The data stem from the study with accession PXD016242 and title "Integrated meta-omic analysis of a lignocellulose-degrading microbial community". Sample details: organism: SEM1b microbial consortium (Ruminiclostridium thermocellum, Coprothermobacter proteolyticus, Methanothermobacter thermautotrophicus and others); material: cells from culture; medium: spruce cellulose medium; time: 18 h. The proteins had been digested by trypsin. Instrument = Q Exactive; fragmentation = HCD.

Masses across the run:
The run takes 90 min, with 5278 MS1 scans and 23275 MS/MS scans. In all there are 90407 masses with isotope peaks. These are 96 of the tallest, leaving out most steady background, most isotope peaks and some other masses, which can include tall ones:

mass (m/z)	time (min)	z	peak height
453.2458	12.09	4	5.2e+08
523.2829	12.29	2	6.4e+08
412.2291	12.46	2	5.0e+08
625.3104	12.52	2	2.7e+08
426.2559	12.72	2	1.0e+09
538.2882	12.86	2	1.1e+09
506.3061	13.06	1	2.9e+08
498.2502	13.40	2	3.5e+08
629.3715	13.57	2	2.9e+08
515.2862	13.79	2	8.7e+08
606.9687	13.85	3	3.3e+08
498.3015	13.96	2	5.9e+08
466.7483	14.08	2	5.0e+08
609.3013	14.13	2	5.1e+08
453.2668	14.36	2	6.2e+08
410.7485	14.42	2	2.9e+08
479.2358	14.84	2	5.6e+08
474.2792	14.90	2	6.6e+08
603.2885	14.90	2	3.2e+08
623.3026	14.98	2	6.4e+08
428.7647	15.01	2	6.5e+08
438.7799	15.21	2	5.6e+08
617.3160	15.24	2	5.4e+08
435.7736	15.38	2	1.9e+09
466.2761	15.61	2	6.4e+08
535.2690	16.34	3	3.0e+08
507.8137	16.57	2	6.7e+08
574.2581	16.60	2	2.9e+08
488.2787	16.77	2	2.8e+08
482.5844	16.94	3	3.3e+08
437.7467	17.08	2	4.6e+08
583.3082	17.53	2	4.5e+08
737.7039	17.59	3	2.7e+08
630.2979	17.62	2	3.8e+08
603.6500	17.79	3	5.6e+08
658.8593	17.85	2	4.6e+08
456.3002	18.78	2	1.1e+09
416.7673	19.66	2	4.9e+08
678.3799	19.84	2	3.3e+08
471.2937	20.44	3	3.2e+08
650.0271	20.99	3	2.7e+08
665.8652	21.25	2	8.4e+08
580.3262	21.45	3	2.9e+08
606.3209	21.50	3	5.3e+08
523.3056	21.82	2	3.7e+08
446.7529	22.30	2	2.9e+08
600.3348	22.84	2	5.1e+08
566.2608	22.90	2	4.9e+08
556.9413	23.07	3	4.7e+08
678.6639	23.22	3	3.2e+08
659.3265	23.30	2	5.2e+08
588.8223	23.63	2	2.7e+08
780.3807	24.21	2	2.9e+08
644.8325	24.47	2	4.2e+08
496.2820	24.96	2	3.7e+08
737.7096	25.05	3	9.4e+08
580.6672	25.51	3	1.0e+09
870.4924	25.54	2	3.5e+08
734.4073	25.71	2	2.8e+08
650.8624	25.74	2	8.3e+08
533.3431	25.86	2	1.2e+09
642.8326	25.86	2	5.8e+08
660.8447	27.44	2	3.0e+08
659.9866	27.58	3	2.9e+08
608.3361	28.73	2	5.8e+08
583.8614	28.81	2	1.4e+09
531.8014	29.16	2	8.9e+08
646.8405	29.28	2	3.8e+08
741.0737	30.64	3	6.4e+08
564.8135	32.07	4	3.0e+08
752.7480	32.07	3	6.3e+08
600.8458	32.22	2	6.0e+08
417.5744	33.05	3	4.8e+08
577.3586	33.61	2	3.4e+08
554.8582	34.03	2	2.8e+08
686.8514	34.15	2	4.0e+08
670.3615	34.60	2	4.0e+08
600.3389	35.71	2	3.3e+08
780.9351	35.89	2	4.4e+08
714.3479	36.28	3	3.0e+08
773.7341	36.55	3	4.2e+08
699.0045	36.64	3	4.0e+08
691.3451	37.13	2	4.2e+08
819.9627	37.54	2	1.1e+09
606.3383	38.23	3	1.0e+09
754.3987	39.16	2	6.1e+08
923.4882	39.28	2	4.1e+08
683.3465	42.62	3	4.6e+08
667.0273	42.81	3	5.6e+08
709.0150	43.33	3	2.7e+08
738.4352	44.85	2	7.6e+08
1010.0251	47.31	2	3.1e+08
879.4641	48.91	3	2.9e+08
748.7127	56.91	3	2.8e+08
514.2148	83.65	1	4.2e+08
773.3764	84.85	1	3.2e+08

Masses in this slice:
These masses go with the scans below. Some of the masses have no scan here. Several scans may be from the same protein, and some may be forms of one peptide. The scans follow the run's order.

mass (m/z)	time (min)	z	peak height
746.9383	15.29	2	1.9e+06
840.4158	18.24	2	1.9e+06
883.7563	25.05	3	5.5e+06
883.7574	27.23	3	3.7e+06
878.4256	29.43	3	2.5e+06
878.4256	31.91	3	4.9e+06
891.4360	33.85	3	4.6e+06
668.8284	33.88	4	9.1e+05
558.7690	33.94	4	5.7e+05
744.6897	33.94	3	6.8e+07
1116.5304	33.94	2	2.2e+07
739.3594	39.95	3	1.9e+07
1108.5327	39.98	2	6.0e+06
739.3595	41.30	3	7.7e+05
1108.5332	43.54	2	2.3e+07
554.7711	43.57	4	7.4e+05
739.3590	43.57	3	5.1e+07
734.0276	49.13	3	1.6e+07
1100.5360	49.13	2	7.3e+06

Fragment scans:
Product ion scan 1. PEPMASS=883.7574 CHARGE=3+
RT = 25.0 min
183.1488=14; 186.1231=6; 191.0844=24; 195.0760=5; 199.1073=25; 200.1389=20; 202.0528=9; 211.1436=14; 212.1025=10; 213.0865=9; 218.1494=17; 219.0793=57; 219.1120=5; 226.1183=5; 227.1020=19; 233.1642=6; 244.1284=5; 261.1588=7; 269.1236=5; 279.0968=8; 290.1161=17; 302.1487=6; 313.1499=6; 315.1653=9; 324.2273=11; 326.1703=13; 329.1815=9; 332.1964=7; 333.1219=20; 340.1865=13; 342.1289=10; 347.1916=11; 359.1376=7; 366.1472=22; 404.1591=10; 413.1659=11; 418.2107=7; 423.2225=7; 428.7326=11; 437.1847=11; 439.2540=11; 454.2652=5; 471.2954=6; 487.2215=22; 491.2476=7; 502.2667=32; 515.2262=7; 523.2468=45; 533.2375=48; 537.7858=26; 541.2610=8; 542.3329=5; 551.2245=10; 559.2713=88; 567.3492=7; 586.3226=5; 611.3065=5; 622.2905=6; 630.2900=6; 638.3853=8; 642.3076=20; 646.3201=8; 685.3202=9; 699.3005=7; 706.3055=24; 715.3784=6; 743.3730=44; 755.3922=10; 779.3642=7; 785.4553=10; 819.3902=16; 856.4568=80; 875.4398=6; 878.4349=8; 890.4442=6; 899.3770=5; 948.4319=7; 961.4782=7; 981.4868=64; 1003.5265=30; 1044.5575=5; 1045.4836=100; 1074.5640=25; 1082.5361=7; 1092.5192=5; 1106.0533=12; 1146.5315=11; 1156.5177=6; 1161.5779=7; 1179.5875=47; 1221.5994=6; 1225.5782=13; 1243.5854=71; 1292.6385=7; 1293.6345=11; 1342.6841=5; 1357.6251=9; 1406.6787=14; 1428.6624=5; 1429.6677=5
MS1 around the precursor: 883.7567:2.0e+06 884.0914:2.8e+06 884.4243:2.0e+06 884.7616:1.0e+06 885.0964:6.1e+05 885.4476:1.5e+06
Matched peaks: y2 +AK at 218.1494, y3 +E at 347.1916, y5 +PD at 559.2713, y6 +M(ox) at 706.3055, y7 +I at 819.3902, y8 +E at 948.4319, y9 +P at 1045.4836, y9++ at 523.2468, y10 +T at 1146.5315, y11 +P at 1243.5854, y11++ at 622.2905, y12 +N at 1357.6251, y13 +A at 1428.6624, b2 +SM at 219.0793, b3 +A at 290.1161, b4 +K at 418.2107, b5 +D at 533.2375, b6 +P at 630.2900, b7 +I at 743.3730, b8 +I at 856.4568, b8++ at 428.7326, b9 +F at 1003.5265, b9++ at 502.2667, b10 +A at 1074.5640, b10++ at 537.7858, b11 +M(ox) at 1221.5994, b11++ at 611.3065, b12 +A at 1292.6385, b13 +N at 1406.6787, y2-H2O at 200.1389, y3-H2O at 329.1815, y5-H2O at 541.2610, y6-CH4SO at 642.3076, y7-CH4SO at 755.3922, y9-CH4SO at 981.4868, y9-CH4SO++ at 491.2476, y10-CH4SO at 1082.5361, y11-CH4SO at 1179.5875, y11-H2O at 1225.5782, y12-CH4SO at 1293.6345, b5-H2O at 515.2262, b13-CH4SO at 1342.6841, a2 at 191.0844, a7 at 715.3784, int(PI-CO) at 183.1488, int(PT) at 199.1073, int(PI) at 211.1436, int(NP) at 212.1025, int(DP) at 213.0865, int(FA) at 219.1120, int(PE) at 227.1020, int(IF-CO) at 233.1642, int(KD) at 244.1284, int(IF) at 261.1588, int(NPT) at 313.1499, int(AKD) at 315.1653, int(PII) at 324.2273, int(DPI) at 326.1703, int(IFA) at 332.1964, int(M(ox)AN) at 333.1219, int(PEI) at 340.1865, int(PDE) at 342.1289, int(FAM(ox)) at 366.1472, int(AM(ox)AN) at 404.1591, int(PDEA) at 413.1659, int(FAM(ox)A) at 437.1847, int(DPII) at 439.2540, int(KDPI) at 454.2652, int(PIIF) at 471.2954, int(PEIM(ox)) at 487.2215, int(PIIFA) at 542.3329, int(PTPEIM(ox)) at 685.3202, int(PEIM(ox)PD) at 699.3005, y13 iso1 at 1429.6677
Top candidate: SMAKDPIIFAM(ox)ANPTPEIM(ox)PDEAK (confident)
Source protein: Malic protein NAD-binding protein (Cthe_0344, A3DCA3, Acetivibrio thermocellus)

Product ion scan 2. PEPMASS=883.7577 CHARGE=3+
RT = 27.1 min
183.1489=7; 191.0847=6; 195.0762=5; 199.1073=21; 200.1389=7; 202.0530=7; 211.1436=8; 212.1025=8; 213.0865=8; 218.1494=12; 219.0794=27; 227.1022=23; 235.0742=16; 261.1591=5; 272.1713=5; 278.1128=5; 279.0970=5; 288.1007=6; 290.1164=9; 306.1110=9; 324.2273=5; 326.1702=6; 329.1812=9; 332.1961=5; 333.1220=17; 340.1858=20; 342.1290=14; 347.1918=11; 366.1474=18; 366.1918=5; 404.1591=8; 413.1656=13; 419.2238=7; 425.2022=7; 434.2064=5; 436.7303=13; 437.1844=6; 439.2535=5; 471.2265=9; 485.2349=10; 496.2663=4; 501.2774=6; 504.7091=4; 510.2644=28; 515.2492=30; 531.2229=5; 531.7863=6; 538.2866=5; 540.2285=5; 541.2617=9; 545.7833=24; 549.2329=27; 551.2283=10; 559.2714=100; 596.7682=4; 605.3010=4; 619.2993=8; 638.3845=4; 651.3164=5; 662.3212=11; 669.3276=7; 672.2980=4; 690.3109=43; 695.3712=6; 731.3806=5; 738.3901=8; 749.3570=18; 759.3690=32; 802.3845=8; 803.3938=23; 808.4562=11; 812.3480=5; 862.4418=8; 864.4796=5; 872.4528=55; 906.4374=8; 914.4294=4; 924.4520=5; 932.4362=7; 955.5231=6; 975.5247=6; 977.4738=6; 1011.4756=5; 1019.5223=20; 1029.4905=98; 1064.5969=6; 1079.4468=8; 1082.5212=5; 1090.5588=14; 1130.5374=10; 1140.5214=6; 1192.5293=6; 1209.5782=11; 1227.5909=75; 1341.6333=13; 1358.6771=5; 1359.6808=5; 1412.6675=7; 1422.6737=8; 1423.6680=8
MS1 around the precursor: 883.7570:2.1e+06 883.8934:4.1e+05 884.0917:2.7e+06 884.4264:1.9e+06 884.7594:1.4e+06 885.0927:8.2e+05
The same precursor as scan 1, but 2 min later. A modification may sit on another residue here, which would move the fragments between the two sites. Recurring here: that scan's y2, y3 and y5.
Matched peaks: y2 +AK at 218.1494, y3 +E at 347.1918, y5 +PD at 559.2714, y6 +M at 690.3109, y7 +I at 803.3938, y8 +E at 932.4362, y9 +P at 1029.4905, y9++ at 515.2492, y10 +T at 1130.5374, y11 +P at 1227.5909, y12 +N at 1341.6333, y13 +A at 1412.6675, b2 +SM(ox) at 235.0742, b3 +A at 306.1110, b4 +K at 434.2064, b5 +D at 549.2329, b7 +PI at 759.3690, b8 +I at 872.4528, b8++ at 436.7303, b9 +F at 1019.5223, b9++ at 510.2644, b10 +A at 1090.5588, b10++ at 545.7833, b11++ +M(ox) at 619.2993, b13 +AN at 1422.6737, y2-H2O at 200.1389, y3-H2O at 329.1812, y5-H2O at 541.2617, y6-H2O at 672.2980, y8-H2O at 914.4294, y9-H2O at 1011.4756, y11-H2O at 1209.5782, y12-H2O++ at 662.3212, b3-H2O at 288.1007, b5-CH4SO at 485.2349, b5-H2O at 531.2229, b7-CH4SO at 695.3712, b8-CH4SO at 808.4562, b9-CH4SO at 955.5231, b13-CH4SO at 1358.6771, b15-NH3++ at 802.3845, a3 at 278.1128, int(PI-CO) at 183.1489, int(M(ox)A-CO) at 191.0847, int(PT) at 199.1073, int(PI) at 211.1436, int(NP) at 212.1025, int(DP) at 213.0865, int(M(ox)A) at 219.0794, int(PE) at 227.1022, int(IF) at 261.1591, int(AM(ox)A) at 290.1164, int(PII) at 324.2273, int(DPI) at 326.1702, int(IFA) at 332.1961, int(M(ox)AN) at 333.1220, int(PEI) at 340.1858, int(PDE) at 342.1290, int(FAM(ox)) at 366.1474, int(AM(ox)AN) at 404.1591, int(PDEA) at 413.1656, int(PTPE) at 425.2022, int(FAM(ox)A) at 437.1844, int(DPII) at 439.2535, int(PEIM) at 471.2265, int(PTPEI) at 538.2866, int(PTPEIM) at 669.3276, b13-CH4SO iso1 at 1359.6808, b13 iso1 at 1423.6680
Top candidate: SM(ox)AKDPIIFAM(ox)ANPTPEIMPDEAK (confident)
Source protein: Malic protein NAD-binding protein (Cthe_0344, A3DCA3, Acetivibrio thermocellus)

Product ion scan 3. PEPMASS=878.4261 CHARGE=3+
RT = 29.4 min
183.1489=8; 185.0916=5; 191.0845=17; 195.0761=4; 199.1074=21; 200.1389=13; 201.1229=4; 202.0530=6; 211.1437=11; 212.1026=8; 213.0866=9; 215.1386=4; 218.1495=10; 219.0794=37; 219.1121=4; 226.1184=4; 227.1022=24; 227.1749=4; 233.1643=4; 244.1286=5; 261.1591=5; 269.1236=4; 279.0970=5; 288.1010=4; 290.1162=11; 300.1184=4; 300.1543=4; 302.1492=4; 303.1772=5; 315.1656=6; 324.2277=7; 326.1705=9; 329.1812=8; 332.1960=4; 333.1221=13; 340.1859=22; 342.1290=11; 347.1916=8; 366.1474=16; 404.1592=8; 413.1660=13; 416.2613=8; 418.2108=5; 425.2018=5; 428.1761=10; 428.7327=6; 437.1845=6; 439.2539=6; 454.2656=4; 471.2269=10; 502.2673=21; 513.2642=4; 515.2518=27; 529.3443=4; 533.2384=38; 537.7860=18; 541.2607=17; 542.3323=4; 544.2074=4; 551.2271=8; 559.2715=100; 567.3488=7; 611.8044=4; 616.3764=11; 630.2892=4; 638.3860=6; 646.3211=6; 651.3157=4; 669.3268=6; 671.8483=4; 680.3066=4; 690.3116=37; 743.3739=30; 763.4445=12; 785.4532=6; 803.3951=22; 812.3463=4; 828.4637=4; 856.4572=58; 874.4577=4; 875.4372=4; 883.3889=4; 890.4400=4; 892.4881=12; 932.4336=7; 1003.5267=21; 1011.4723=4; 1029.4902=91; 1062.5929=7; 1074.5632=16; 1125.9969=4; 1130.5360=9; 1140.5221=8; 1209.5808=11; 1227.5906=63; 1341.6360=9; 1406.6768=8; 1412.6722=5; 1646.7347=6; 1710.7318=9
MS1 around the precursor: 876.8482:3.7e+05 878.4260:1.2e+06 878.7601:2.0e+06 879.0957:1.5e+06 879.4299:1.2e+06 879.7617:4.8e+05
Compared with scan 1, the neutral mass is about 15.99 Da lighter. Shared peaks include that scan's b9, b9++, b10, b10++, b13, y2, y3 and y5. Shifted by that mass, divided by the ion's charge: that scan's y6 to 690.3116, y7 to 803.3951, y8 to 932.4336, y9 to 1029.4902, y9++ to 515.2518.
Matched peaks: y2 +AK at 218.1495, y3 +E at 347.1916, y5 +PD at 559.2715, y6 +M at 690.3116, y7 +I at 803.3951, y8 +E at 932.4336, y9 +P at 1029.4902, y9++ at 515.2518, y10 +T at 1130.5360, y11 +P at 1227.5906, y12 +N at 1341.6360, y13 +A at 1412.6722, b2 +SM at 219.0794, b3 +A at 290.1162, b4 +K at 418.2108, b5 +D at 533.2384, b6 +P at 630.2892, b7 +I at 743.3739, b8 +I at 856.4572, b8++ at 428.7327, b9 +F at 1003.5267, b9++ at 502.2673, b10 +A at 1074.5632, b10++ at 537.7860, b13 +M(ox)AN at 1406.6768, y2-H2O at 200.1389, y2-NH3 at 201.1229, y3-H2O at 329.1812, y5-H2O at 541.2607, y9-H2O at 1011.4723, y11-H2O at 1209.5808, a2 at 191.0845, a8 at 828.4637, int(PI-CO) at 183.1489, int(DP-CO) at 185.0916, int(PT) at 199.1074, int(PI) at 211.1437, int(NP) at 212.1026, int(DP) at 213.0866, int(FA) at 219.1121, int(PE) at 227.1022, int(II) at 227.1749, int(IF-CO) at 233.1643, int(KD) at 244.1286, int(IF) at 261.1591, int(AKD) at 315.1656, int(PII) at 324.2277, int(DPI) at 326.1705, int(IFA) at 332.1960, int(M(ox)AN) at 333.1221, int(PEI) at 340.1859, int(PDE) at 342.1290, int(FAM(ox)) at 366.1474, int(AM(ox)AN) at 404.1592, int(PDEA) at 413.1660, int(PTPE) at 425.2018, int(FAM(ox)A) at 437.1845, int(DPII) at 439.2539, int(KDPI) at 454.2656, int(PEIM) at 471.2269, int(PIIFA) at 542.3323, int(PTPEIM) at 669.3268
Top candidate: SMAKDPIIFAM(ox)ANPTPEIMPDEAK (confident)
Source protein: Malic protein NAD-binding protein (Cthe_0344, A3DCA3, Acetivibrio thermocellus)

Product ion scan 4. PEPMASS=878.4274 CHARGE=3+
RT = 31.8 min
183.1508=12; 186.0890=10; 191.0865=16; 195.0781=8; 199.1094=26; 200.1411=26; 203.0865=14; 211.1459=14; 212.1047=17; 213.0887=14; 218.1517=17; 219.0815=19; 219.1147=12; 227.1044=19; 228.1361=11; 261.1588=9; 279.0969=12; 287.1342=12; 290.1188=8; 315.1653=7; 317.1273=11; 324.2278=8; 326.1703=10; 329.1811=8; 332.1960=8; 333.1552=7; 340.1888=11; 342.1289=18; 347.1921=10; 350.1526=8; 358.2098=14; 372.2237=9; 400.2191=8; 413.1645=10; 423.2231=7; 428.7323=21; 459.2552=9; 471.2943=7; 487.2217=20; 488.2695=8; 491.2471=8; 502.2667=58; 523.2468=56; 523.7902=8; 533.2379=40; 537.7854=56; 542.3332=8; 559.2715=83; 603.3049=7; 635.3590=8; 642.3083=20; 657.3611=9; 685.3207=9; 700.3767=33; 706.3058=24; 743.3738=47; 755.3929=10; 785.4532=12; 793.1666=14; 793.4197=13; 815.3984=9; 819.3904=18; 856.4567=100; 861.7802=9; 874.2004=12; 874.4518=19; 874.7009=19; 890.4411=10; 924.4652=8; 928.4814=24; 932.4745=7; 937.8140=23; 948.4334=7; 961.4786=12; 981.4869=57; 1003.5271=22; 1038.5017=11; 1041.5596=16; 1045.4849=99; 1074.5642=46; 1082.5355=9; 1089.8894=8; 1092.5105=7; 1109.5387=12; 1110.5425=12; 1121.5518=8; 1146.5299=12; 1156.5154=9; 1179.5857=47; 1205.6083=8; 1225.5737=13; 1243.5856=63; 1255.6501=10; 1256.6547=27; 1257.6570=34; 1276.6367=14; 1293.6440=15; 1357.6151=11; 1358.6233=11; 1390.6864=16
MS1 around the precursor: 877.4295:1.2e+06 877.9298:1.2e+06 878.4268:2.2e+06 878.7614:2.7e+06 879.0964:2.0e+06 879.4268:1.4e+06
The same precursor as scan 3, but 2 min later. A modification may sit on another residue here, which would move the fragments between the two sites. Recurring here: that scan's b8++, b9, b9++, b10, b10++, y2, y3 and y5.
Matched peaks: y2 +AK at 218.1517, y3 +E at 347.1921, y5 +PD at 559.2715, y6 +M(ox) at 706.3058, y7 +I at 819.3904, y8 +E at 948.4334, y9 +P at 1045.4849, y9++ at 523.2468, y10 +T at 1146.5299, y11 +P at 1243.5856, b2 +SM at 219.0815, b3 +A at 290.1188, b5 +KD at 533.2379, b7 +PI at 743.3738, b8 +I at 856.4567, b8++ at 428.7323, b9 +F at 1003.5271, b9++ at 502.2667, b10 +A at 1074.5642, b10++ at 537.7854, b11 +M at 1205.6083, b11++ at 603.3049, b12 +A at 1276.6367, b13 +N at 1390.6864, y2-H2O at 200.1411, y3-H2O at 329.1811, y6-CH4SO at 642.3083, y7-CH4SO at 755.3929, y9-CH4SO at 981.4869, y9-CH4SO++ at 491.2471, y10-CH4SO at 1082.5355, y11-CH4SO at 1179.5857, y11-H2O at 1225.5737, a2 at 191.0865, int(PI-CO) at 183.1508, int(AN) at 186.0890, int(PT) at 199.1094, int(MA) at 203.0865, int(PI) at 211.1459, int(NP) at 212.1047, int(DP) at 213.0887, int(FA) at 219.1147, int(PE) at 227.1044, int(IF) at 261.1588, int(AKD) at 315.1653, int(MAN) at 317.1273, int(PII) at 324.2278, int(DPI) at 326.1703, int(IFA) at 332.1960, int(PEI) at 340.1888, int(PDE) at 342.1289, int(FAM) at 350.1526, int(PDEA) at 413.1645, int(PIIF) at 471.2943, int(PEIM(ox)) at 487.2217, int(PIIFA) at 542.3332, int(PTPEIM(ox)) at 685.3207
Top candidate: SMAKDPIIFAMANPTPEIM(ox)PDEAK (confident)
Source protein: Malic protein NAD-binding protein (Cthe_0344, A3DCA3, Acetivibrio thermocellus)

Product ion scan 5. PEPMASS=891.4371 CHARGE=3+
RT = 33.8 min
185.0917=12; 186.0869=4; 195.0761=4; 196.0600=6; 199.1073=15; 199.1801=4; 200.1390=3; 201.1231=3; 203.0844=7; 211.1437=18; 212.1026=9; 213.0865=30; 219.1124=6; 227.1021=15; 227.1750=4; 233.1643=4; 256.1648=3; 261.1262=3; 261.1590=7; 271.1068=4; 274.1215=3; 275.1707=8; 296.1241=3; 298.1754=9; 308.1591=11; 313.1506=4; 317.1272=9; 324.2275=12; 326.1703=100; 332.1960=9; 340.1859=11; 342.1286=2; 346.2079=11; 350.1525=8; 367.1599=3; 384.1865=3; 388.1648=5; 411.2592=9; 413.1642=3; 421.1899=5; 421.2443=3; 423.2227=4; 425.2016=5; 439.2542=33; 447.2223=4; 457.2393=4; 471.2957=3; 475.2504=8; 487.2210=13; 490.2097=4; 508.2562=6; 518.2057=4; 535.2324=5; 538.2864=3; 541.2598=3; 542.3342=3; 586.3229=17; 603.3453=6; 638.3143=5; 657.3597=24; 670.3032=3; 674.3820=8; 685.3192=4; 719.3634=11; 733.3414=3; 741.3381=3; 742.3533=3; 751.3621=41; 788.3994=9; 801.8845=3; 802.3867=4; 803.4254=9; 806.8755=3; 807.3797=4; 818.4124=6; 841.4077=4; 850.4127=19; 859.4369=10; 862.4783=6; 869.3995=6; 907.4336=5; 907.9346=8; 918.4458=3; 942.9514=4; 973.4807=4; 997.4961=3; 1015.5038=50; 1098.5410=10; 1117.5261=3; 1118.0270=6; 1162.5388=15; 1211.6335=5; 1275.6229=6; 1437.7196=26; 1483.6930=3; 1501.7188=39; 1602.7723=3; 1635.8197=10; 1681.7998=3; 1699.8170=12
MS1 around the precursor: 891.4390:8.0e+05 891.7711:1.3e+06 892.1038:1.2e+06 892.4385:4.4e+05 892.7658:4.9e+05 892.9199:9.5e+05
Matched peaks: y3 +GAK at 275.1707, y4 +A at 346.2079, y5 +E at 475.2504, y6 +K at 603.3453, y7 +A at 674.3820, y8 +E at 803.4254, y9 +D at 918.4458, y10 +P at 1015.5038, y10++ at 508.2562, y11 +M(ox) at 1162.5388, y12 +I at 1275.6229, y12++ at 638.3143, y14 +PE at 1501.7188, y14++ at 751.3621, y15 +T at 1602.7723, y15++ at 801.8845, y16 +P at 1699.8170, y16++ at 850.4127, y17++ +N at 907.4336, y18++ +A at 942.9514, y21++ +FAM at 1117.5261, b2 +DP at 213.0865, b3 +I at 326.1703, b4 +I at 439.2542, b5 +F at 586.3229, b6 +A at 657.3597, b7 +M at 788.3994, b8 +A at 859.4369, b9 +N at 973.4807, y2-H2O at 200.1390, y2-NH3 at 201.1231, y5-H2O at 457.2393, y10-H2O at 997.4961, y11-CH4SO at 1098.5410, y14-CH4SO at 1437.7196, y14-CH4SO++ at 719.3634, y14-H2O++ at 742.3533, y16-CH4SO at 1635.8197, y16-H2O at 1681.7998, y16-CH4SO++ at 818.4124, y16-H2O++ at 841.4077, b2-H2O at 195.0761, b3-H2O at 308.1591, b4-H2O at 421.2443, a2 at 185.0917, a3 at 298.1754, a4 at 411.2592, int(AN) at 186.0869, int(PT) at 199.1073, int(II-CO) at 199.1801, int(AM) at 203.0844, int(PI) at 211.1437, int(NP) at 212.1026, int(FA) at 219.1124, int(PE) at 227.1021, int(II) at 227.1750, int(IF-CO) at 233.1643, int(IM(ox)) at 261.1262, int(IF) at 261.1590, int(AMA) at 274.1215, int(NPT) at 313.1506, int(MAN) at 317.1272, int(PII) at 324.2275, int(IFA) at 332.1960, int(PEI) at 340.1859, int(PDE) at 342.1286, int(FAM) at 350.1525, int(ANPT) at 384.1865, int(AMAN) at 388.1648, int(PDEA) at 413.1642, int(FAMA) at 421.1899, int(PTPE) at 425.2016, int(PIIF) at 471.2957, int(PEIM(ox)) at 487.2210, int(PTPEI) at 538.2864, int(PDEAK) at 541.2598, int(PIIFA) at 542.3342, int(PDEAKE) at 670.3032, int(PTPEIM(ox)) at 685.3192, y15++ iso1 at 802.3867, y17++ iso1 at 907.9346, y21++ iso1 at 1118.0270
Top candidate: DPIIFAMANPTPEIM(ox)PDEAKEAGAK (confident)
Source protein: Malic protein NAD-binding protein (Cthe_0344, A3DCA3, Acetivibrio thermocellus)

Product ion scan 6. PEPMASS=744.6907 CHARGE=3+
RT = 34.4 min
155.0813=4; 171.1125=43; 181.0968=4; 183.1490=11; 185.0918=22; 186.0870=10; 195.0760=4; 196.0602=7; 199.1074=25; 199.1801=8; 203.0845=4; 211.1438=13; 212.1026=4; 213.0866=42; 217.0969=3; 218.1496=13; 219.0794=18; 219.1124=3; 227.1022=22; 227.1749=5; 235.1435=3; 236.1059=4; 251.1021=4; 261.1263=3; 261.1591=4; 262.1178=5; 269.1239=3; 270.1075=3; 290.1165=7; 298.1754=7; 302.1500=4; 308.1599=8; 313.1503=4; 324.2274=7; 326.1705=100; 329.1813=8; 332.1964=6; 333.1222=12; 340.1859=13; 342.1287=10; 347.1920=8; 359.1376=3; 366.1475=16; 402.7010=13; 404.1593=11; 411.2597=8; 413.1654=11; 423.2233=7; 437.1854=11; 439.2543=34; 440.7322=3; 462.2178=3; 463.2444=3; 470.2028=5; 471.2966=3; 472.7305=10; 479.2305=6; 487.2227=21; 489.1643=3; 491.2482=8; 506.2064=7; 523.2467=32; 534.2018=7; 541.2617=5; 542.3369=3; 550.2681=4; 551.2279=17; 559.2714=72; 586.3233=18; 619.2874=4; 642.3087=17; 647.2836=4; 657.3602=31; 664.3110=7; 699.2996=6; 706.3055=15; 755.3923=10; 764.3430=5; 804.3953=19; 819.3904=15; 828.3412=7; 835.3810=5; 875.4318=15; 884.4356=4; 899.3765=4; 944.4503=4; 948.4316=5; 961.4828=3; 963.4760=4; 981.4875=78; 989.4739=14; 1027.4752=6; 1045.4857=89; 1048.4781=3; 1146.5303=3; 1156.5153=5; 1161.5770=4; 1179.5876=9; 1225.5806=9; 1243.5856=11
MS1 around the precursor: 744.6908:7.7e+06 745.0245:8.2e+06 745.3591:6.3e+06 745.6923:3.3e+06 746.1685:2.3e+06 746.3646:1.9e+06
Against scan 3, the neutral mass is about 401.21 Da lighter. The peaks in common include scan 3's y2, y3 and y5.
Matched peaks: y2 +AK at 218.1496, y3 +E at 347.1920, y4 +D at 462.2178, y5 +P at 559.2714, y6 +M(ox) at 706.3055, y7 +I at 819.3904, y8 +E at 948.4316, y9 +P at 1045.4857, y9++ at 523.2467, y10 +T at 1146.5303, y11 +P at 1243.5856, b2 +DP at 213.0866, b3 +I at 326.1705, b4 +I at 439.2543, b5 +F at 586.3233, b6 +A at 657.3602, b7 +M(ox) at 804.3953, b8 +A at 875.4318, b9 +N at 989.4739, y3-H2O at 329.1813, y5-H2O at 541.2617, y6-CH4SO at 642.3087, y7-CH4SO at 755.3923, y8-CH4SO at 884.4356, y9-CH4SO at 981.4875, y9-H2O at 1027.4752, y9-CH4SO++ at 491.2482, y11-CH4SO at 1179.5876, y11-H2O at 1225.5806, b2-H2O at 195.0760, b3-H2O at 308.1599, a2 at 185.0918, a3 at 298.1754, a4 at 411.2597, a9 at 961.4828, int(PT-CO) at 171.1125, int(PT-H2O) at 181.0968, int(PI-CO) at 183.1490, int(AN) at 186.0870, int(PT) at 199.1074, int(II-CO) at 199.1801, int(PI) at 211.1438, int(NP) at 212.1026, int(AM(ox)) at 219.0794, int(FA) at 219.1124, int(PE) at 227.1022, int(II) at 227.1749, int(IM(ox)) at 261.1263, int(IF) at 261.1591, int(AM(ox)A) at 290.1165, int(NPT) at 313.1503, int(PII) at 324.2274, int(IFA) at 332.1964, int(M(ox)AN) at 333.1222, int(PEI) at 340.1859, int(PDE) at 342.1287, int(FAM(ox)) at 366.1475, int(AM(ox)AN) at 404.1593, int(PDEA) at 413.1654, int(FAM(ox)A) at 437.1854, int(PIIF) at 471.2966, int(IFAM(ox)) at 479.2305, int(PEIM(ox)) at 487.2227, int(M(ox)PDE) at 489.1643, int(PIIFA) at 542.3369, int(PEIM(ox)PD) at 699.2996
Top candidate: DPIIFAM(ox)ANPTPEIM(ox)PDEAK (confident)
Source protein: Malic protein NAD-binding protein (Cthe_0344, A3DCA3, Acetivibrio thermocellus)

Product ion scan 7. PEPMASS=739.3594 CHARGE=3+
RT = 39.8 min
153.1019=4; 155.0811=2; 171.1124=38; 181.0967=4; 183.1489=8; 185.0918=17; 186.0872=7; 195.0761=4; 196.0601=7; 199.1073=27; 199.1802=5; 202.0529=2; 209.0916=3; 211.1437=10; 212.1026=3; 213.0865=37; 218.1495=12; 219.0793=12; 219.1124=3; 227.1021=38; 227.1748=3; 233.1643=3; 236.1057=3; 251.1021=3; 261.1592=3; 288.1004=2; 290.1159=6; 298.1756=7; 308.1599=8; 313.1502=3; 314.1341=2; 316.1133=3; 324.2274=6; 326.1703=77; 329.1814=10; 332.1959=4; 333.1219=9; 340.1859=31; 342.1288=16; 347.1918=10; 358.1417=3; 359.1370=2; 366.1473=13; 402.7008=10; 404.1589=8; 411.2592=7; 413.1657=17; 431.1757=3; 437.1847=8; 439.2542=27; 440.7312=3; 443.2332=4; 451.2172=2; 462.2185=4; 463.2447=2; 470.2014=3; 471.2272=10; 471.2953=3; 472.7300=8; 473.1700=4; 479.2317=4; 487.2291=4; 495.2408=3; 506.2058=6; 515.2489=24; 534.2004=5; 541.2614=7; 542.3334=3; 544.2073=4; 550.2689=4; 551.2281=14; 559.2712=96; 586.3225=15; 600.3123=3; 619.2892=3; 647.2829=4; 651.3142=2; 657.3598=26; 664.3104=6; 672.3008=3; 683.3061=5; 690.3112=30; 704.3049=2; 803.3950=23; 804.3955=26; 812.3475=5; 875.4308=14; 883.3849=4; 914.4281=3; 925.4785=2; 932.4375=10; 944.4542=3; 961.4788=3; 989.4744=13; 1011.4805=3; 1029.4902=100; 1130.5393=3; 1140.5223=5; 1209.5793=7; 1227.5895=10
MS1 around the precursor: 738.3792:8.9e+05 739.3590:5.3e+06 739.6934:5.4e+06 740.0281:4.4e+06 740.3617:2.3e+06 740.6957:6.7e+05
Relative to scan 6, the neutral mass is about 15.99 Da lighter. The peaks in common include scan 6's b6, b7, b8, b9, y2, y3, y4 and y5. Moved by the same mass, divided by the ion's charge: scan 6's y6 to 690.3112, y7 to 803.3950, y8 to 932.4375, y9 to 1029.4902, y9++ to 515.2489.
Matched peaks: y2 +AK at 218.1495, y3 +E at 347.1918, y4 +D at 462.2185, y5 +P at 559.2712, y6 +M at 690.3112, y7 +I at 803.3950, y8 +E at 932.4375, y9 +P at 1029.4902, y9++ at 515.2489, y10 +T at 1130.5393, y11 +P at 1227.5895, b2 +DP at 213.0865, b3 +I at 326.1703, b4 +I at 439.2542, b5 +F at 586.3225, b6 +A at 657.3598, b7 +M(ox) at 804.3955, b8 +A at 875.4308, b9 +N at 989.4744, y3-H2O at 329.1814, y5-H2O at 541.2614, y6-H2O at 672.3008, y8-H2O at 914.4281, y9-H2O at 1011.4805, y11-H2O at 1209.5793, b2-H2O at 195.0761, b3-H2O at 308.1599, b9-CH4SO at 925.4785, a2 at 185.0918, a3 at 298.1756, a4 at 411.2592, a9 at 961.4788, int(PT-CO) at 171.1124, int(PT-H2O) at 181.0967, int(PI-CO) at 183.1489, int(AN) at 186.0872, int(PT) at 199.1073, int(II-CO) at 199.1802, int(PE-H2O) at 209.0916, int(PI) at 211.1437, int(NP) at 212.1026, int(AM(ox)) at 219.0793, int(FA) at 219.1124, int(PE) at 227.1021, int(II) at 227.1748, int(IF-CO) at 233.1643, int(IF) at 261.1592, int(AM(ox)A) at 290.1159, int(NPT) at 313.1502, int(DEA) at 316.1133, int(PII) at 324.2274, int(IFA) at 332.1959, int(M(ox)AN) at 333.1219, int(PEI) at 340.1859, int(PDE) at 342.1288, int(FAM(ox)) at 366.1473, int(AM(ox)AN) at 404.1589, int(PDEA) at 413.1657, int(FAM(ox)A) at 437.1847, int(PEIM) at 471.2272, int(PIIF) at 471.2953, int(MPDE) at 473.1700, int(IFAM(ox)) at 479.2317, int(PIIFA) at 542.3334, int(PEIMPD) at 683.3061
Top candidate: DPIIFAM(ox)ANPTPEIMPDEAK (confident)
Source protein: Malic protein NAD-binding protein (Cthe_0344, A3DCA3, Acetivibrio thermocellus)

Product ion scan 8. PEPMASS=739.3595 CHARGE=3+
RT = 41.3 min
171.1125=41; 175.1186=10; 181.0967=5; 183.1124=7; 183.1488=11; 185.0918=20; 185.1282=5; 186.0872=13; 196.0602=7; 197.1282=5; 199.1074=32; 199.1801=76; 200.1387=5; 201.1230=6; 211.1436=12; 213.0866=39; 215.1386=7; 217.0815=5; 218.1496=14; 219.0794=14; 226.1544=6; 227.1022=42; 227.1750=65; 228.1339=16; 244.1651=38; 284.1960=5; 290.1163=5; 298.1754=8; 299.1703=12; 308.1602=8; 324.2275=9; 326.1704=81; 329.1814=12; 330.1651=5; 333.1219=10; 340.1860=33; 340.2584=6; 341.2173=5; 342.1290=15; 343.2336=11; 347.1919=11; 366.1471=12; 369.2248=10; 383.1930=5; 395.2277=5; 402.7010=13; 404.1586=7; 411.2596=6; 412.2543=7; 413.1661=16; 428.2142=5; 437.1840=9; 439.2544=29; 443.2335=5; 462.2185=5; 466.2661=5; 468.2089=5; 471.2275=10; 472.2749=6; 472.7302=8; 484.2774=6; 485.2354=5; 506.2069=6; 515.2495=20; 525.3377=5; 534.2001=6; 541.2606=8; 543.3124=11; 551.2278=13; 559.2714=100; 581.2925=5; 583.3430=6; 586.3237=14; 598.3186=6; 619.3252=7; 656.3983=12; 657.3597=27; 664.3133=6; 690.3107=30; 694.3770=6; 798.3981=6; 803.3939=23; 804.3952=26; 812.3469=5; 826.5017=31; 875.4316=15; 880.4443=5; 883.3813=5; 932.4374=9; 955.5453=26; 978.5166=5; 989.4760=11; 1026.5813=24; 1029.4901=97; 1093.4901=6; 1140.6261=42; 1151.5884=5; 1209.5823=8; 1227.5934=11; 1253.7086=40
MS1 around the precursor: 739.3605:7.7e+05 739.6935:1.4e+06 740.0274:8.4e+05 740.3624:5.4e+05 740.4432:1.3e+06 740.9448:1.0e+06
Same precursor as scan 7. Recurring here: scan 7's y4, y5, y6, y7, y8, y9, y9++ and y11.
Matched peaks: y2 +AK at 218.1496, y3 +E at 347.1919, y4 +D at 462.2185, y5 +P at 559.2714, y6 +M at 690.3107, y7 +I at 803.3939, y8 +E at 932.4374, y9 +P at 1029.4901, y9++ at 515.2495, y11 +PT at 1227.5934, b2 +DP at 213.0866, b3 +I at 326.1704, b4 +I at 439.2544, b5 +F at 586.3237, b6 +A at 657.3597, b7 +M(ox) at 804.3952, b8 +A at 875.4316, b9 +N at 989.4760, y2-H2O at 200.1387, y2-NH3 at 201.1230, y3-H2O at 329.1814, y3-NH3 at 330.1651, y5-H2O at 541.2606, y11-H2O at 1209.5823, b3-H2O at 308.1602, a2 at 185.0918, a3 at 298.1754, a4 at 411.2596, int(AM(ox)A) at 290.1163, int(PII) at 324.2275, int(M(ox)AN) at 333.1219, int(PEI) at 340.1860, int(PDE) at 342.1290, int(FAM(ox)) at 366.1471, int(AM(ox)AN) at 404.1586, int(PDEA) at 413.1661, int(FAM(ox)A) at 437.1840, int(PEIM) at 471.2275
Top candidate: DPIIFAM(ox)ANPTPEIMPDEAK (confident)
Source protein: Malic protein NAD-binding protein (Cthe_0344, A3DCA3, Acetivibrio thermocellus)

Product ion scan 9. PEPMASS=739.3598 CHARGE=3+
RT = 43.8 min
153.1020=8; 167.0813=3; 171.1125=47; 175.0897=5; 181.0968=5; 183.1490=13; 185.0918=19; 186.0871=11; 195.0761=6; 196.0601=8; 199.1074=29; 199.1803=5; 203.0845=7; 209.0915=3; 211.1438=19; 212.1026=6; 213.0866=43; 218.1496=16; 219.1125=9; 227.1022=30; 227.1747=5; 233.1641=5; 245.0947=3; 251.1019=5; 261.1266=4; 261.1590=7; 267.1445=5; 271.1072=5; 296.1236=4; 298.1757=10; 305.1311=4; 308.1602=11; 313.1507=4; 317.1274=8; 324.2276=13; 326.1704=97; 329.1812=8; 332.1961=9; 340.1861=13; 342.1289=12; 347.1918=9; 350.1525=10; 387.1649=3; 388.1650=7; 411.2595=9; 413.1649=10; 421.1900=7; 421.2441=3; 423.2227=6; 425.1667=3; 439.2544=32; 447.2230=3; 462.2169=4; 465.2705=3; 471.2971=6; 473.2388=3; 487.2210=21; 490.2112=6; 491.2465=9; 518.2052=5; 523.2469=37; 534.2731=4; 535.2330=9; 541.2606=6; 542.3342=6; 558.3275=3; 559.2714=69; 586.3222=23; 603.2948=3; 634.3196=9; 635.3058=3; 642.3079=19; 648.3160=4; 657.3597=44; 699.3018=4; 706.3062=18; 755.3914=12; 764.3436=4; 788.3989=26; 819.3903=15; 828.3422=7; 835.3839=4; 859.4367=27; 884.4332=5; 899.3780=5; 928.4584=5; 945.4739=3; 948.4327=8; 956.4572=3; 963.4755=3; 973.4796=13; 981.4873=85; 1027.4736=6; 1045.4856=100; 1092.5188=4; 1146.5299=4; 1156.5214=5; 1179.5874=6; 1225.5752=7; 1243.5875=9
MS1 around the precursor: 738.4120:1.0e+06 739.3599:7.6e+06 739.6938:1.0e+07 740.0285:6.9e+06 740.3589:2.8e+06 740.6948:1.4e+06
Same precursor as scan 8, but 2 min later. A modification may sit on another residue here, which would move the fragments between the two sites. Shared peaks include scan 8's b3, b4, b5, b6, y2, y3, y4 and y5.
Matched peaks: y2 +AK at 218.1496, y3 +E at 347.1918, y4 +D at 462.2169, y5 +P at 559.2714, y6 +M(ox) at 706.3062, y7 +I at 819.3903, y8 +E at 948.4327, y9 +P at 1045.4856, y9++ at 523.2469, y10 +T at 1146.5299, y11 +P at 1243.5875, b2 +DP at 213.0866, b3 +I at 326.1704, b4 +I at 439.2544, b5 +F at 586.3222, b6 +A at 657.3597, b7 +M at 788.3989, b8 +A at 859.4367, b9 +N at 973.4796, y3-H2O at 329.1812, y5-H2O at 541.2606, y6-CH4SO at 642.3079, y7-CH4SO at 755.3914, y8-CH4SO at 884.4332, y9-CH4SO at 981.4873, y9-H2O at 1027.4736, y9-CH4SO++ at 491.2465, y11-CH4SO at 1179.5874, y11-H2O at 1225.5752, b2-H2O at 195.0761, b3-H2O at 308.1602, b4-H2O at 421.2441, b9-NH3 at 956.4572, a2 at 185.0918, a3 at 298.1757, a4 at 411.2595, a5 at 558.3275, int(PT-CO) at 171.1125, int(AM-CO) at 175.0897, int(PT-H2O) at 181.0968, int(PI-CO) at 183.1490, int(AN) at 186.0871, int(PT) at 199.1074, int(II-CO) at 199.1803, int(AM) at 203.0845, int(PE-H2O) at 209.0915, int(PI) at 211.1438, int(NP) at 212.1026, int(FA) at 219.1125, int(PE) at 227.1022, int(II) at 227.1747, int(IF-CO) at 233.1641, int(M(ox)P) at 245.0947, int(IM(ox)) at 261.1266, int(IF) at 261.1590, int(NPT) at 313.1507, int(MAN) at 317.1274, int(PII) at 324.2276, int(IFA) at 332.1961, int(PEI) at 340.1861, int(PDE) at 342.1289, int(FAM) at 350.1525, int(AMAN) at 388.1650, int(PDEA) at 413.1649, int(FAMA) at 421.1900, int(PIIF) at 471.2971, int(PEIM(ox)) at 487.2210, int(PIIFA) at 542.3342, int(PEIM(ox)PD) at 699.3018
Top candidate: DPIIFAMANPTPEIM(ox)PDEAK (confident)
Source protein: Malic protein NAD-binding protein (Cthe_0344, A3DCA3, Acetivibrio thermocellus)

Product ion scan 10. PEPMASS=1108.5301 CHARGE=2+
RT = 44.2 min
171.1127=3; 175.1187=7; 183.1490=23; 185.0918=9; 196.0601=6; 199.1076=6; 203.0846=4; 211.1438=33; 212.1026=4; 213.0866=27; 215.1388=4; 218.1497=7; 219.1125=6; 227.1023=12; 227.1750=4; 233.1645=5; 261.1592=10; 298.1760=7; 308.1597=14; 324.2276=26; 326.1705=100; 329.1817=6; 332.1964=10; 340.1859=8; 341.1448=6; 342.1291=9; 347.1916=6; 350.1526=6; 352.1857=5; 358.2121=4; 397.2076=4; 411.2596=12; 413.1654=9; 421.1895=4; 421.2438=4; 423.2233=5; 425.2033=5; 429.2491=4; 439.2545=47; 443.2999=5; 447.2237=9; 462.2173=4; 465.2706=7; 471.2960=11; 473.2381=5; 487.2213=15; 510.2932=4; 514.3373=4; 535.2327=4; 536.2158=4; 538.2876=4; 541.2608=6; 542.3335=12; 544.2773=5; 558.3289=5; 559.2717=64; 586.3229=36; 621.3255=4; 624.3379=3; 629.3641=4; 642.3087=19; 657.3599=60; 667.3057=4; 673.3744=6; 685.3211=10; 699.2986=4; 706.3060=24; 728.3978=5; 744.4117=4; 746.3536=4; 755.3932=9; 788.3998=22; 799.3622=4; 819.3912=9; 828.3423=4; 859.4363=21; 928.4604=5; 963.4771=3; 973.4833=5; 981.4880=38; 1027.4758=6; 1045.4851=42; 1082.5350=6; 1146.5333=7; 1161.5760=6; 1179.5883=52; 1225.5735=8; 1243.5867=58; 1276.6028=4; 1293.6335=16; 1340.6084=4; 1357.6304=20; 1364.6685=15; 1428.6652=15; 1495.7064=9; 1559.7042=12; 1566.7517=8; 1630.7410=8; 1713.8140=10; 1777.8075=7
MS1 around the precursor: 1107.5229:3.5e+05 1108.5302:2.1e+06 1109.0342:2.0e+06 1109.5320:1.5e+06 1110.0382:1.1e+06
The same neutral mass as scan 7, in a different charge state, but 4 min later. A modification may sit on another residue here, which would move the fragments between the two sites. The peaks in common include scan 7's b3, b4, b5, b6, y2, y3, y4 and y5.
Matched peaks: y2 +AK at 218.1497, y3 +E at 347.1916, y4 +D at 462.2173, y5 +P at 559.2717, y6 +M(ox) at 706.3060, y7 +I at 819.3912, y9 +PE at 1045.4851, y10 +T at 1146.5333, y11 +P at 1243.5867, y12 +N at 1357.6304, y13 +A at 1428.6652, y14 +M at 1559.7042, y15 +A at 1630.7410, y16 +F at 1777.8075, b2 +DP at 213.0866, b3 +I at 326.1705, b4 +I at 439.2545, b5 +F at 586.3229, b6 +A at 657.3599, b7 +M at 788.3998, b8 +A at 859.4363, b9 +N at 973.4833, y3-H2O at 329.1817, y5-H2O at 541.2608, y6-CH4SO at 642.3087, y7-CH4SO at 755.3932, y9-CH4SO at 981.4880, y9-H2O at 1027.4758, y10-CH4SO at 1082.5350, y11-CH4SO at 1179.5883, y11-H2O at 1225.5735, y12-CH4SO at 1293.6335, y12-NH3 at 1340.6084, y13-CH4SO at 1364.6685, y14-CH4SO at 1495.7064, y15-CH4SO at 1566.7517, y16-CH4SO at 1713.8140, b3-H2O at 308.1597, b4-H2O at 421.2438, a2 at 185.0918, a3 at 298.1760, a4 at 411.2596, a5 at 558.3289, a6 at 629.3641, int(PT-CO) at 171.1127, int(PI-CO) at 183.1490, int(PT) at 199.1076, int(AM) at 203.0846, int(PI) at 211.1438, int(NP) at 212.1026, int(FA) at 219.1125, int(PE) at 227.1023, int(II) at 227.1750, int(IF-CO) at 233.1645, int(IF) at 261.1592, int(PII) at 324.2276, int(IFA) at 332.1964, int(PEI) at 340.1859, int(PDE) at 342.1291, int(FAM) at 350.1526, int(PDEA) at 413.1654, int(FAMA) at 421.1895, int(PTPE) at 425.2033, int(PIIF) at 471.2960, int(PEIM(ox)) at 487.2213, int(PTPEI) at 538.2876, int(PIIFA) at 542.3335, int(PIIFAM) at 673.3744, int(PTPEIM(ox)) at 685.3211, int(PEIM(ox)PD) at 699.2986
Top candidate: DPIIFAMANPTPEIM(ox)PDEAK (confident)
Source protein: Malic protein NAD-binding protein (Cthe_0344, A3DCA3, Acetivibrio thermocellus)

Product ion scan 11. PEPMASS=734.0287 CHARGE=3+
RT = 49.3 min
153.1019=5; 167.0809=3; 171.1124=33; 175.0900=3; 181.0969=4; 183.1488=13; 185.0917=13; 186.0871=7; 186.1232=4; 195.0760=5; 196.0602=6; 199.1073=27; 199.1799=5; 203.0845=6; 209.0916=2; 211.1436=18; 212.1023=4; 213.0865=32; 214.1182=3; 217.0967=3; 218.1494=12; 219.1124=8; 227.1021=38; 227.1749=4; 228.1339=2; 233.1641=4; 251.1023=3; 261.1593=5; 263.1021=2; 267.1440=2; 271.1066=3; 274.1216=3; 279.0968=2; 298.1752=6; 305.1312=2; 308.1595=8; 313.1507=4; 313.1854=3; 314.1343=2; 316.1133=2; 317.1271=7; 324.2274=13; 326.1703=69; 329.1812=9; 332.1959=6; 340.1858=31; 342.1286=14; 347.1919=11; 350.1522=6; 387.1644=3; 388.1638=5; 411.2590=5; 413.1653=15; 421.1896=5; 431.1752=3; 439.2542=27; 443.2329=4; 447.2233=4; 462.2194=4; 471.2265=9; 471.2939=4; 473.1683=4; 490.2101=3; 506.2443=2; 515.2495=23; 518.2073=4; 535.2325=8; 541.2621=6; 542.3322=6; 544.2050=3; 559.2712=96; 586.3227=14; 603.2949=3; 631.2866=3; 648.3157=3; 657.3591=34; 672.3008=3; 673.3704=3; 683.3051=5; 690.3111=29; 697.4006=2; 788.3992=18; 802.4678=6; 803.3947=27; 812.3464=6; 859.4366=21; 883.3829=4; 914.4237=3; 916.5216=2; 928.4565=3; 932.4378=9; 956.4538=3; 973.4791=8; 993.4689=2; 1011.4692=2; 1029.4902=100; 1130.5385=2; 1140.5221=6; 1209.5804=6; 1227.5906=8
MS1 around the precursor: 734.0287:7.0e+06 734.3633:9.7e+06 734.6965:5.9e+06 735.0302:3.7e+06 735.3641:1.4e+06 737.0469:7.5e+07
Relative to scan 10, the neutral mass is about 15.98 Da lighter. The peaks in common include that scan's b6, b7, b8, b9, y2, y3, y4 and y5. Moved by the same mass: scan 10's y6 to 690.3111, y7 to 803.3947, y9 to 1029.4902, y10 to 1130.5385, y11 to 1227.5906.
Matched peaks: y2 +AK at 218.1494, y3 +E at 347.1919, y4 +D at 462.2194, y5 +P at 559.2712, y6 +M at 690.3111, y7 +I at 803.3947, y8 +E at 932.4378, y9 +P at 1029.4902, y9++ at 515.2495, y10 +T at 1130.5385, y11 +P at 1227.5906, b2 +DP at 213.0865, b3 +I at 326.1703, b4 +I at 439.2542, b5 +F at 586.3227, b6 +A at 657.3591, b7 +M at 788.3992, b8 +A at 859.4366, b9 +N at 973.4791, y3-H2O at 329.1812, y5-H2O at 541.2621, y6-H2O at 672.3008, y8-H2O at 914.4237, y9-H2O++ at 506.2443, y11-H2O at 1209.5804, b2-H2O at 195.0760, b3-H2O at 308.1595, b9-NH3 at 956.4538, a2 at 185.0917, a3 at 298.1752, a4 at 411.2590, int(PT-CO) at 171.1124, int(AM-CO) at 175.0900, int(PT-H2O) at 181.0969, int(PI-CO) at 183.1488, int(AN) at 186.0871, int(PT) at 199.1073, int(II-CO) at 199.1799, int(AM) at 203.0845, int(PE-H2O) at 209.0916, int(PI) at 211.1436, int(NP) at 212.1023, int(FA) at 219.1124, int(PE) at 227.1021, int(II) at 227.1749, int(IF-CO) at 233.1641, int(IF) at 261.1593, int(AMA) at 274.1216, int(NPT) at 313.1507, int(DEA) at 316.1133, int(MAN) at 317.1271, int(PII) at 324.2274, int(IFA) at 332.1959, int(PEI) at 340.1858, int(PDE) at 342.1286, int(FAM) at 350.1522, int(AMAN) at 388.1638, int(PDEA) at 413.1653, int(FAMA) at 421.1896, int(PEIM) at 471.2265, int(PIIF) at 471.2939, int(MPDE) at 473.1683, int(PIIFA) at 542.3322, int(PIIFAM) at 673.3704, int(PEIMPD) at 683.3051
Top candidate: DPIIFAMANPTPEIMPDEAK (confident)
Source protein: Malic protein NAD-binding protein (Cthe_0344, A3DCA3, Acetivibrio thermocellus)

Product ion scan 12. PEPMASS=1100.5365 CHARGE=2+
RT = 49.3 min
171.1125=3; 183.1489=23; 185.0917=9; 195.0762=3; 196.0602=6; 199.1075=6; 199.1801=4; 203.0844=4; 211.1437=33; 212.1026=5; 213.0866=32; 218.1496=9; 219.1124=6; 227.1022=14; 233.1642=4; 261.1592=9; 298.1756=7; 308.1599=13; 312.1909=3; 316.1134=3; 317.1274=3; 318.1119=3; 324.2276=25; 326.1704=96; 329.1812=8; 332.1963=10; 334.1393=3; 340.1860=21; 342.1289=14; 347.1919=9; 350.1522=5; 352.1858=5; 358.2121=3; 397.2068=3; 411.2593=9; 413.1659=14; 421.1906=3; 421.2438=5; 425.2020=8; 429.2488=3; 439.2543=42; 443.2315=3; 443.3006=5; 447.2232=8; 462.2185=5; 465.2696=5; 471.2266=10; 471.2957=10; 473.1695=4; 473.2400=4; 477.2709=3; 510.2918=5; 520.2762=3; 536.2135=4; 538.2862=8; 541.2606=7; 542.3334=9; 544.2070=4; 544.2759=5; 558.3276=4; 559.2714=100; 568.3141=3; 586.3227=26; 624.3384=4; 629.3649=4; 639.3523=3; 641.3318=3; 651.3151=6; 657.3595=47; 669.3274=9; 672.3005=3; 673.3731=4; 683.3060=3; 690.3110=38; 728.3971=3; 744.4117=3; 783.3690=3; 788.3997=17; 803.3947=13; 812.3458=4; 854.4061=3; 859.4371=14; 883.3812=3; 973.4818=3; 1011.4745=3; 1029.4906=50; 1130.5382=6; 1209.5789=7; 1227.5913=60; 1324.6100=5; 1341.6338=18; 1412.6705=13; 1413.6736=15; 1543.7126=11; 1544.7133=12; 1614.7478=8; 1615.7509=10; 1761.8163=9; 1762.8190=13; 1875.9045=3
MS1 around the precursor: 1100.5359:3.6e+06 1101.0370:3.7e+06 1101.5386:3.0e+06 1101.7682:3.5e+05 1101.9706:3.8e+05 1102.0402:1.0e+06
The same neutral mass as scan 11, at another charge and at about the same time. Recurring here: that scan's y3, y4, y5, y6, y7, y9, y10 and y11.
Matched peaks: y2 +AK at 218.1496, y3 +E at 347.1919, y4 +D at 462.2185, y5 +P at 559.2714, y6 +M at 690.3110, y7 +I at 803.3947, y9 +PE at 1029.4906, y10 +T at 1130.5382, y11 +P at 1227.5913, y12 +N at 1341.6338, y13 +A at 1412.6705, y14 +M at 1543.7126, y15 +A at 1614.7478, y16 +F at 1761.8163, b2 +DP at 213.0866, b3 +I at 326.1704, b4 +I at 439.2543, b5 +F at 586.3227, b6 +A at 657.3595, b7 +M at 788.3997, b8 +A at 859.4371, b9 +N at 973.4818, y3-H2O at 329.1812, y5-H2O at 541.2606, y6-H2O at 672.3005, y9-H2O at 1011.4745, y11-H2O at 1209.5789, y12-NH3 at 1324.6100, b2-H2O at 195.0762, b3-H2O at 308.1599, b4-H2O at 421.2438, b5-H2O at 568.3141, b6-H2O at 639.3523, a2 at 185.0917, a3 at 298.1756, a4 at 411.2593, a5 at 558.3276, a6 at 629.3649, int(PT-CO) at 171.1125, int(PI-CO) at 183.1489, int(PT) at 199.1075, int(AM) at 203.0844, int(PI) at 211.1437, int(NP) at 212.1026, int(FA) at 219.1124, int(PE) at 227.1022, int(IF-CO) at 233.1642, int(IF) at 261.1592, int(DEA) at 316.1134, int(MAN) at 317.1274, int(PII) at 324.2276, int(IFA) at 332.1963, int(PEI) at 340.1860, int(PDE) at 342.1289, int(FAM) at 350.1522, int(PDEA) at 413.1659, int(FAMA) at 421.1906, int(PTPE) at 425.2020, int(PEIM) at 471.2266, int(PIIF) at 471.2957, int(MPDE) at 473.1695, int(PTPEI) at 538.2862, int(PIIFA) at 542.3334, int(PTPEIM) at 669.3274, int(PIIFAM) at 673.3731, int(PEIMPD) at 683.3060, y13 iso1 at 1413.6736, y14 iso1 at 1544.7133, y15 iso1 at 1615.7509, y16 iso1 at 1762.8190
Top candidate: DPIIFAMANPTPEIMPDEAK (confident)
Source protein: Malic protein NAD-binding protein (Cthe_0344, A3DCA3, Acetivibrio thermocellus)

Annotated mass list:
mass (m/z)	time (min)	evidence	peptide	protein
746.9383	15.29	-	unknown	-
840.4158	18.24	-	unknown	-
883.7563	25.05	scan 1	SMAKDPIIFAM(ox)ANPTPEIM(ox)PDEAK	Malic protein NAD-binding protein (A3DCA3)
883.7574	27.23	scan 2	SM(ox)AKDPIIFAM(ox)ANPTPEIMPDEAK	Malic protein NAD-binding protein (A3DCA3)
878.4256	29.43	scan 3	SMAKDPIIFAM(ox)ANPTPEIMPDEAK	Malic protein NAD-binding protein (A3DCA3)
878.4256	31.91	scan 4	SMAKDPIIFAMANPTPEIM(ox)PDEAK	Malic protein NAD-binding protein (A3DCA3)
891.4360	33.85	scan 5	DPIIFAMANPTPEIM(ox)PDEAKEAGAK	Malic protein NAD-binding protein (A3DCA3)
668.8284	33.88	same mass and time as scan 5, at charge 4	DPIIFAMANPTPEIM(ox)PDEAKEAGAK	Malic protein NAD-binding protein (A3DCA3)
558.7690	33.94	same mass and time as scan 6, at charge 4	DPIIFAM(ox)ANPTPEIM(ox)PDEAK	Malic protein NAD-binding protein (A3DCA3)
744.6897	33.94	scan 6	DPIIFAM(ox)ANPTPEIM(ox)PDEAK	Malic protein NAD-binding protein (A3DCA3)
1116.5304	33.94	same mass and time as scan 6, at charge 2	DPIIFAM(ox)ANPTPEIM(ox)PDEAK	Malic protein NAD-binding protein (A3DCA3)
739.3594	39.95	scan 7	DPIIFAM(ox)ANPTPEIMPDEAK	Malic protein NAD-binding protein (A3DCA3)
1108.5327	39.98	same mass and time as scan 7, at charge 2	DPIIFAM(ox)ANPTPEIMPDEAK	Malic protein NAD-binding protein (A3DCA3)
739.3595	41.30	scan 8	DPIIFAM(ox)ANPTPEIMPDEAK	Malic protein NAD-binding protein (A3DCA3)
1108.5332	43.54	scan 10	DPIIFAMANPTPEIM(ox)PDEAK	Malic protein NAD-binding protein (A3DCA3)
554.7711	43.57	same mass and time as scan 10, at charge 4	DPIIFAMANPTPEIM(ox)PDEAK	Malic protein NAD-binding protein (A3DCA3)
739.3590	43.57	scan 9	DPIIFAMANPTPEIM(ox)PDEAK	Malic protein NAD-binding protein (A3DCA3)
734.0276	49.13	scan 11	DPIIFAMANPTPEIMPDEAK	Malic protein NAD-binding protein (A3DCA3)
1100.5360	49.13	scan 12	DPIIFAMANPTPEIMPDEAK	Malic protein NAD-binding protein (A3DCA3)

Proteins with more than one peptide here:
- Scans 1, 2, 3, 4, 5, 6, 7, 8, 9, 10, 11 and 12: 3 peptides of Malic protein NAD-binding protein (Cthe_0344, A3DCA3, Acetivibrio thermocellus). These scans cover residues 273-301 of its 390 residues.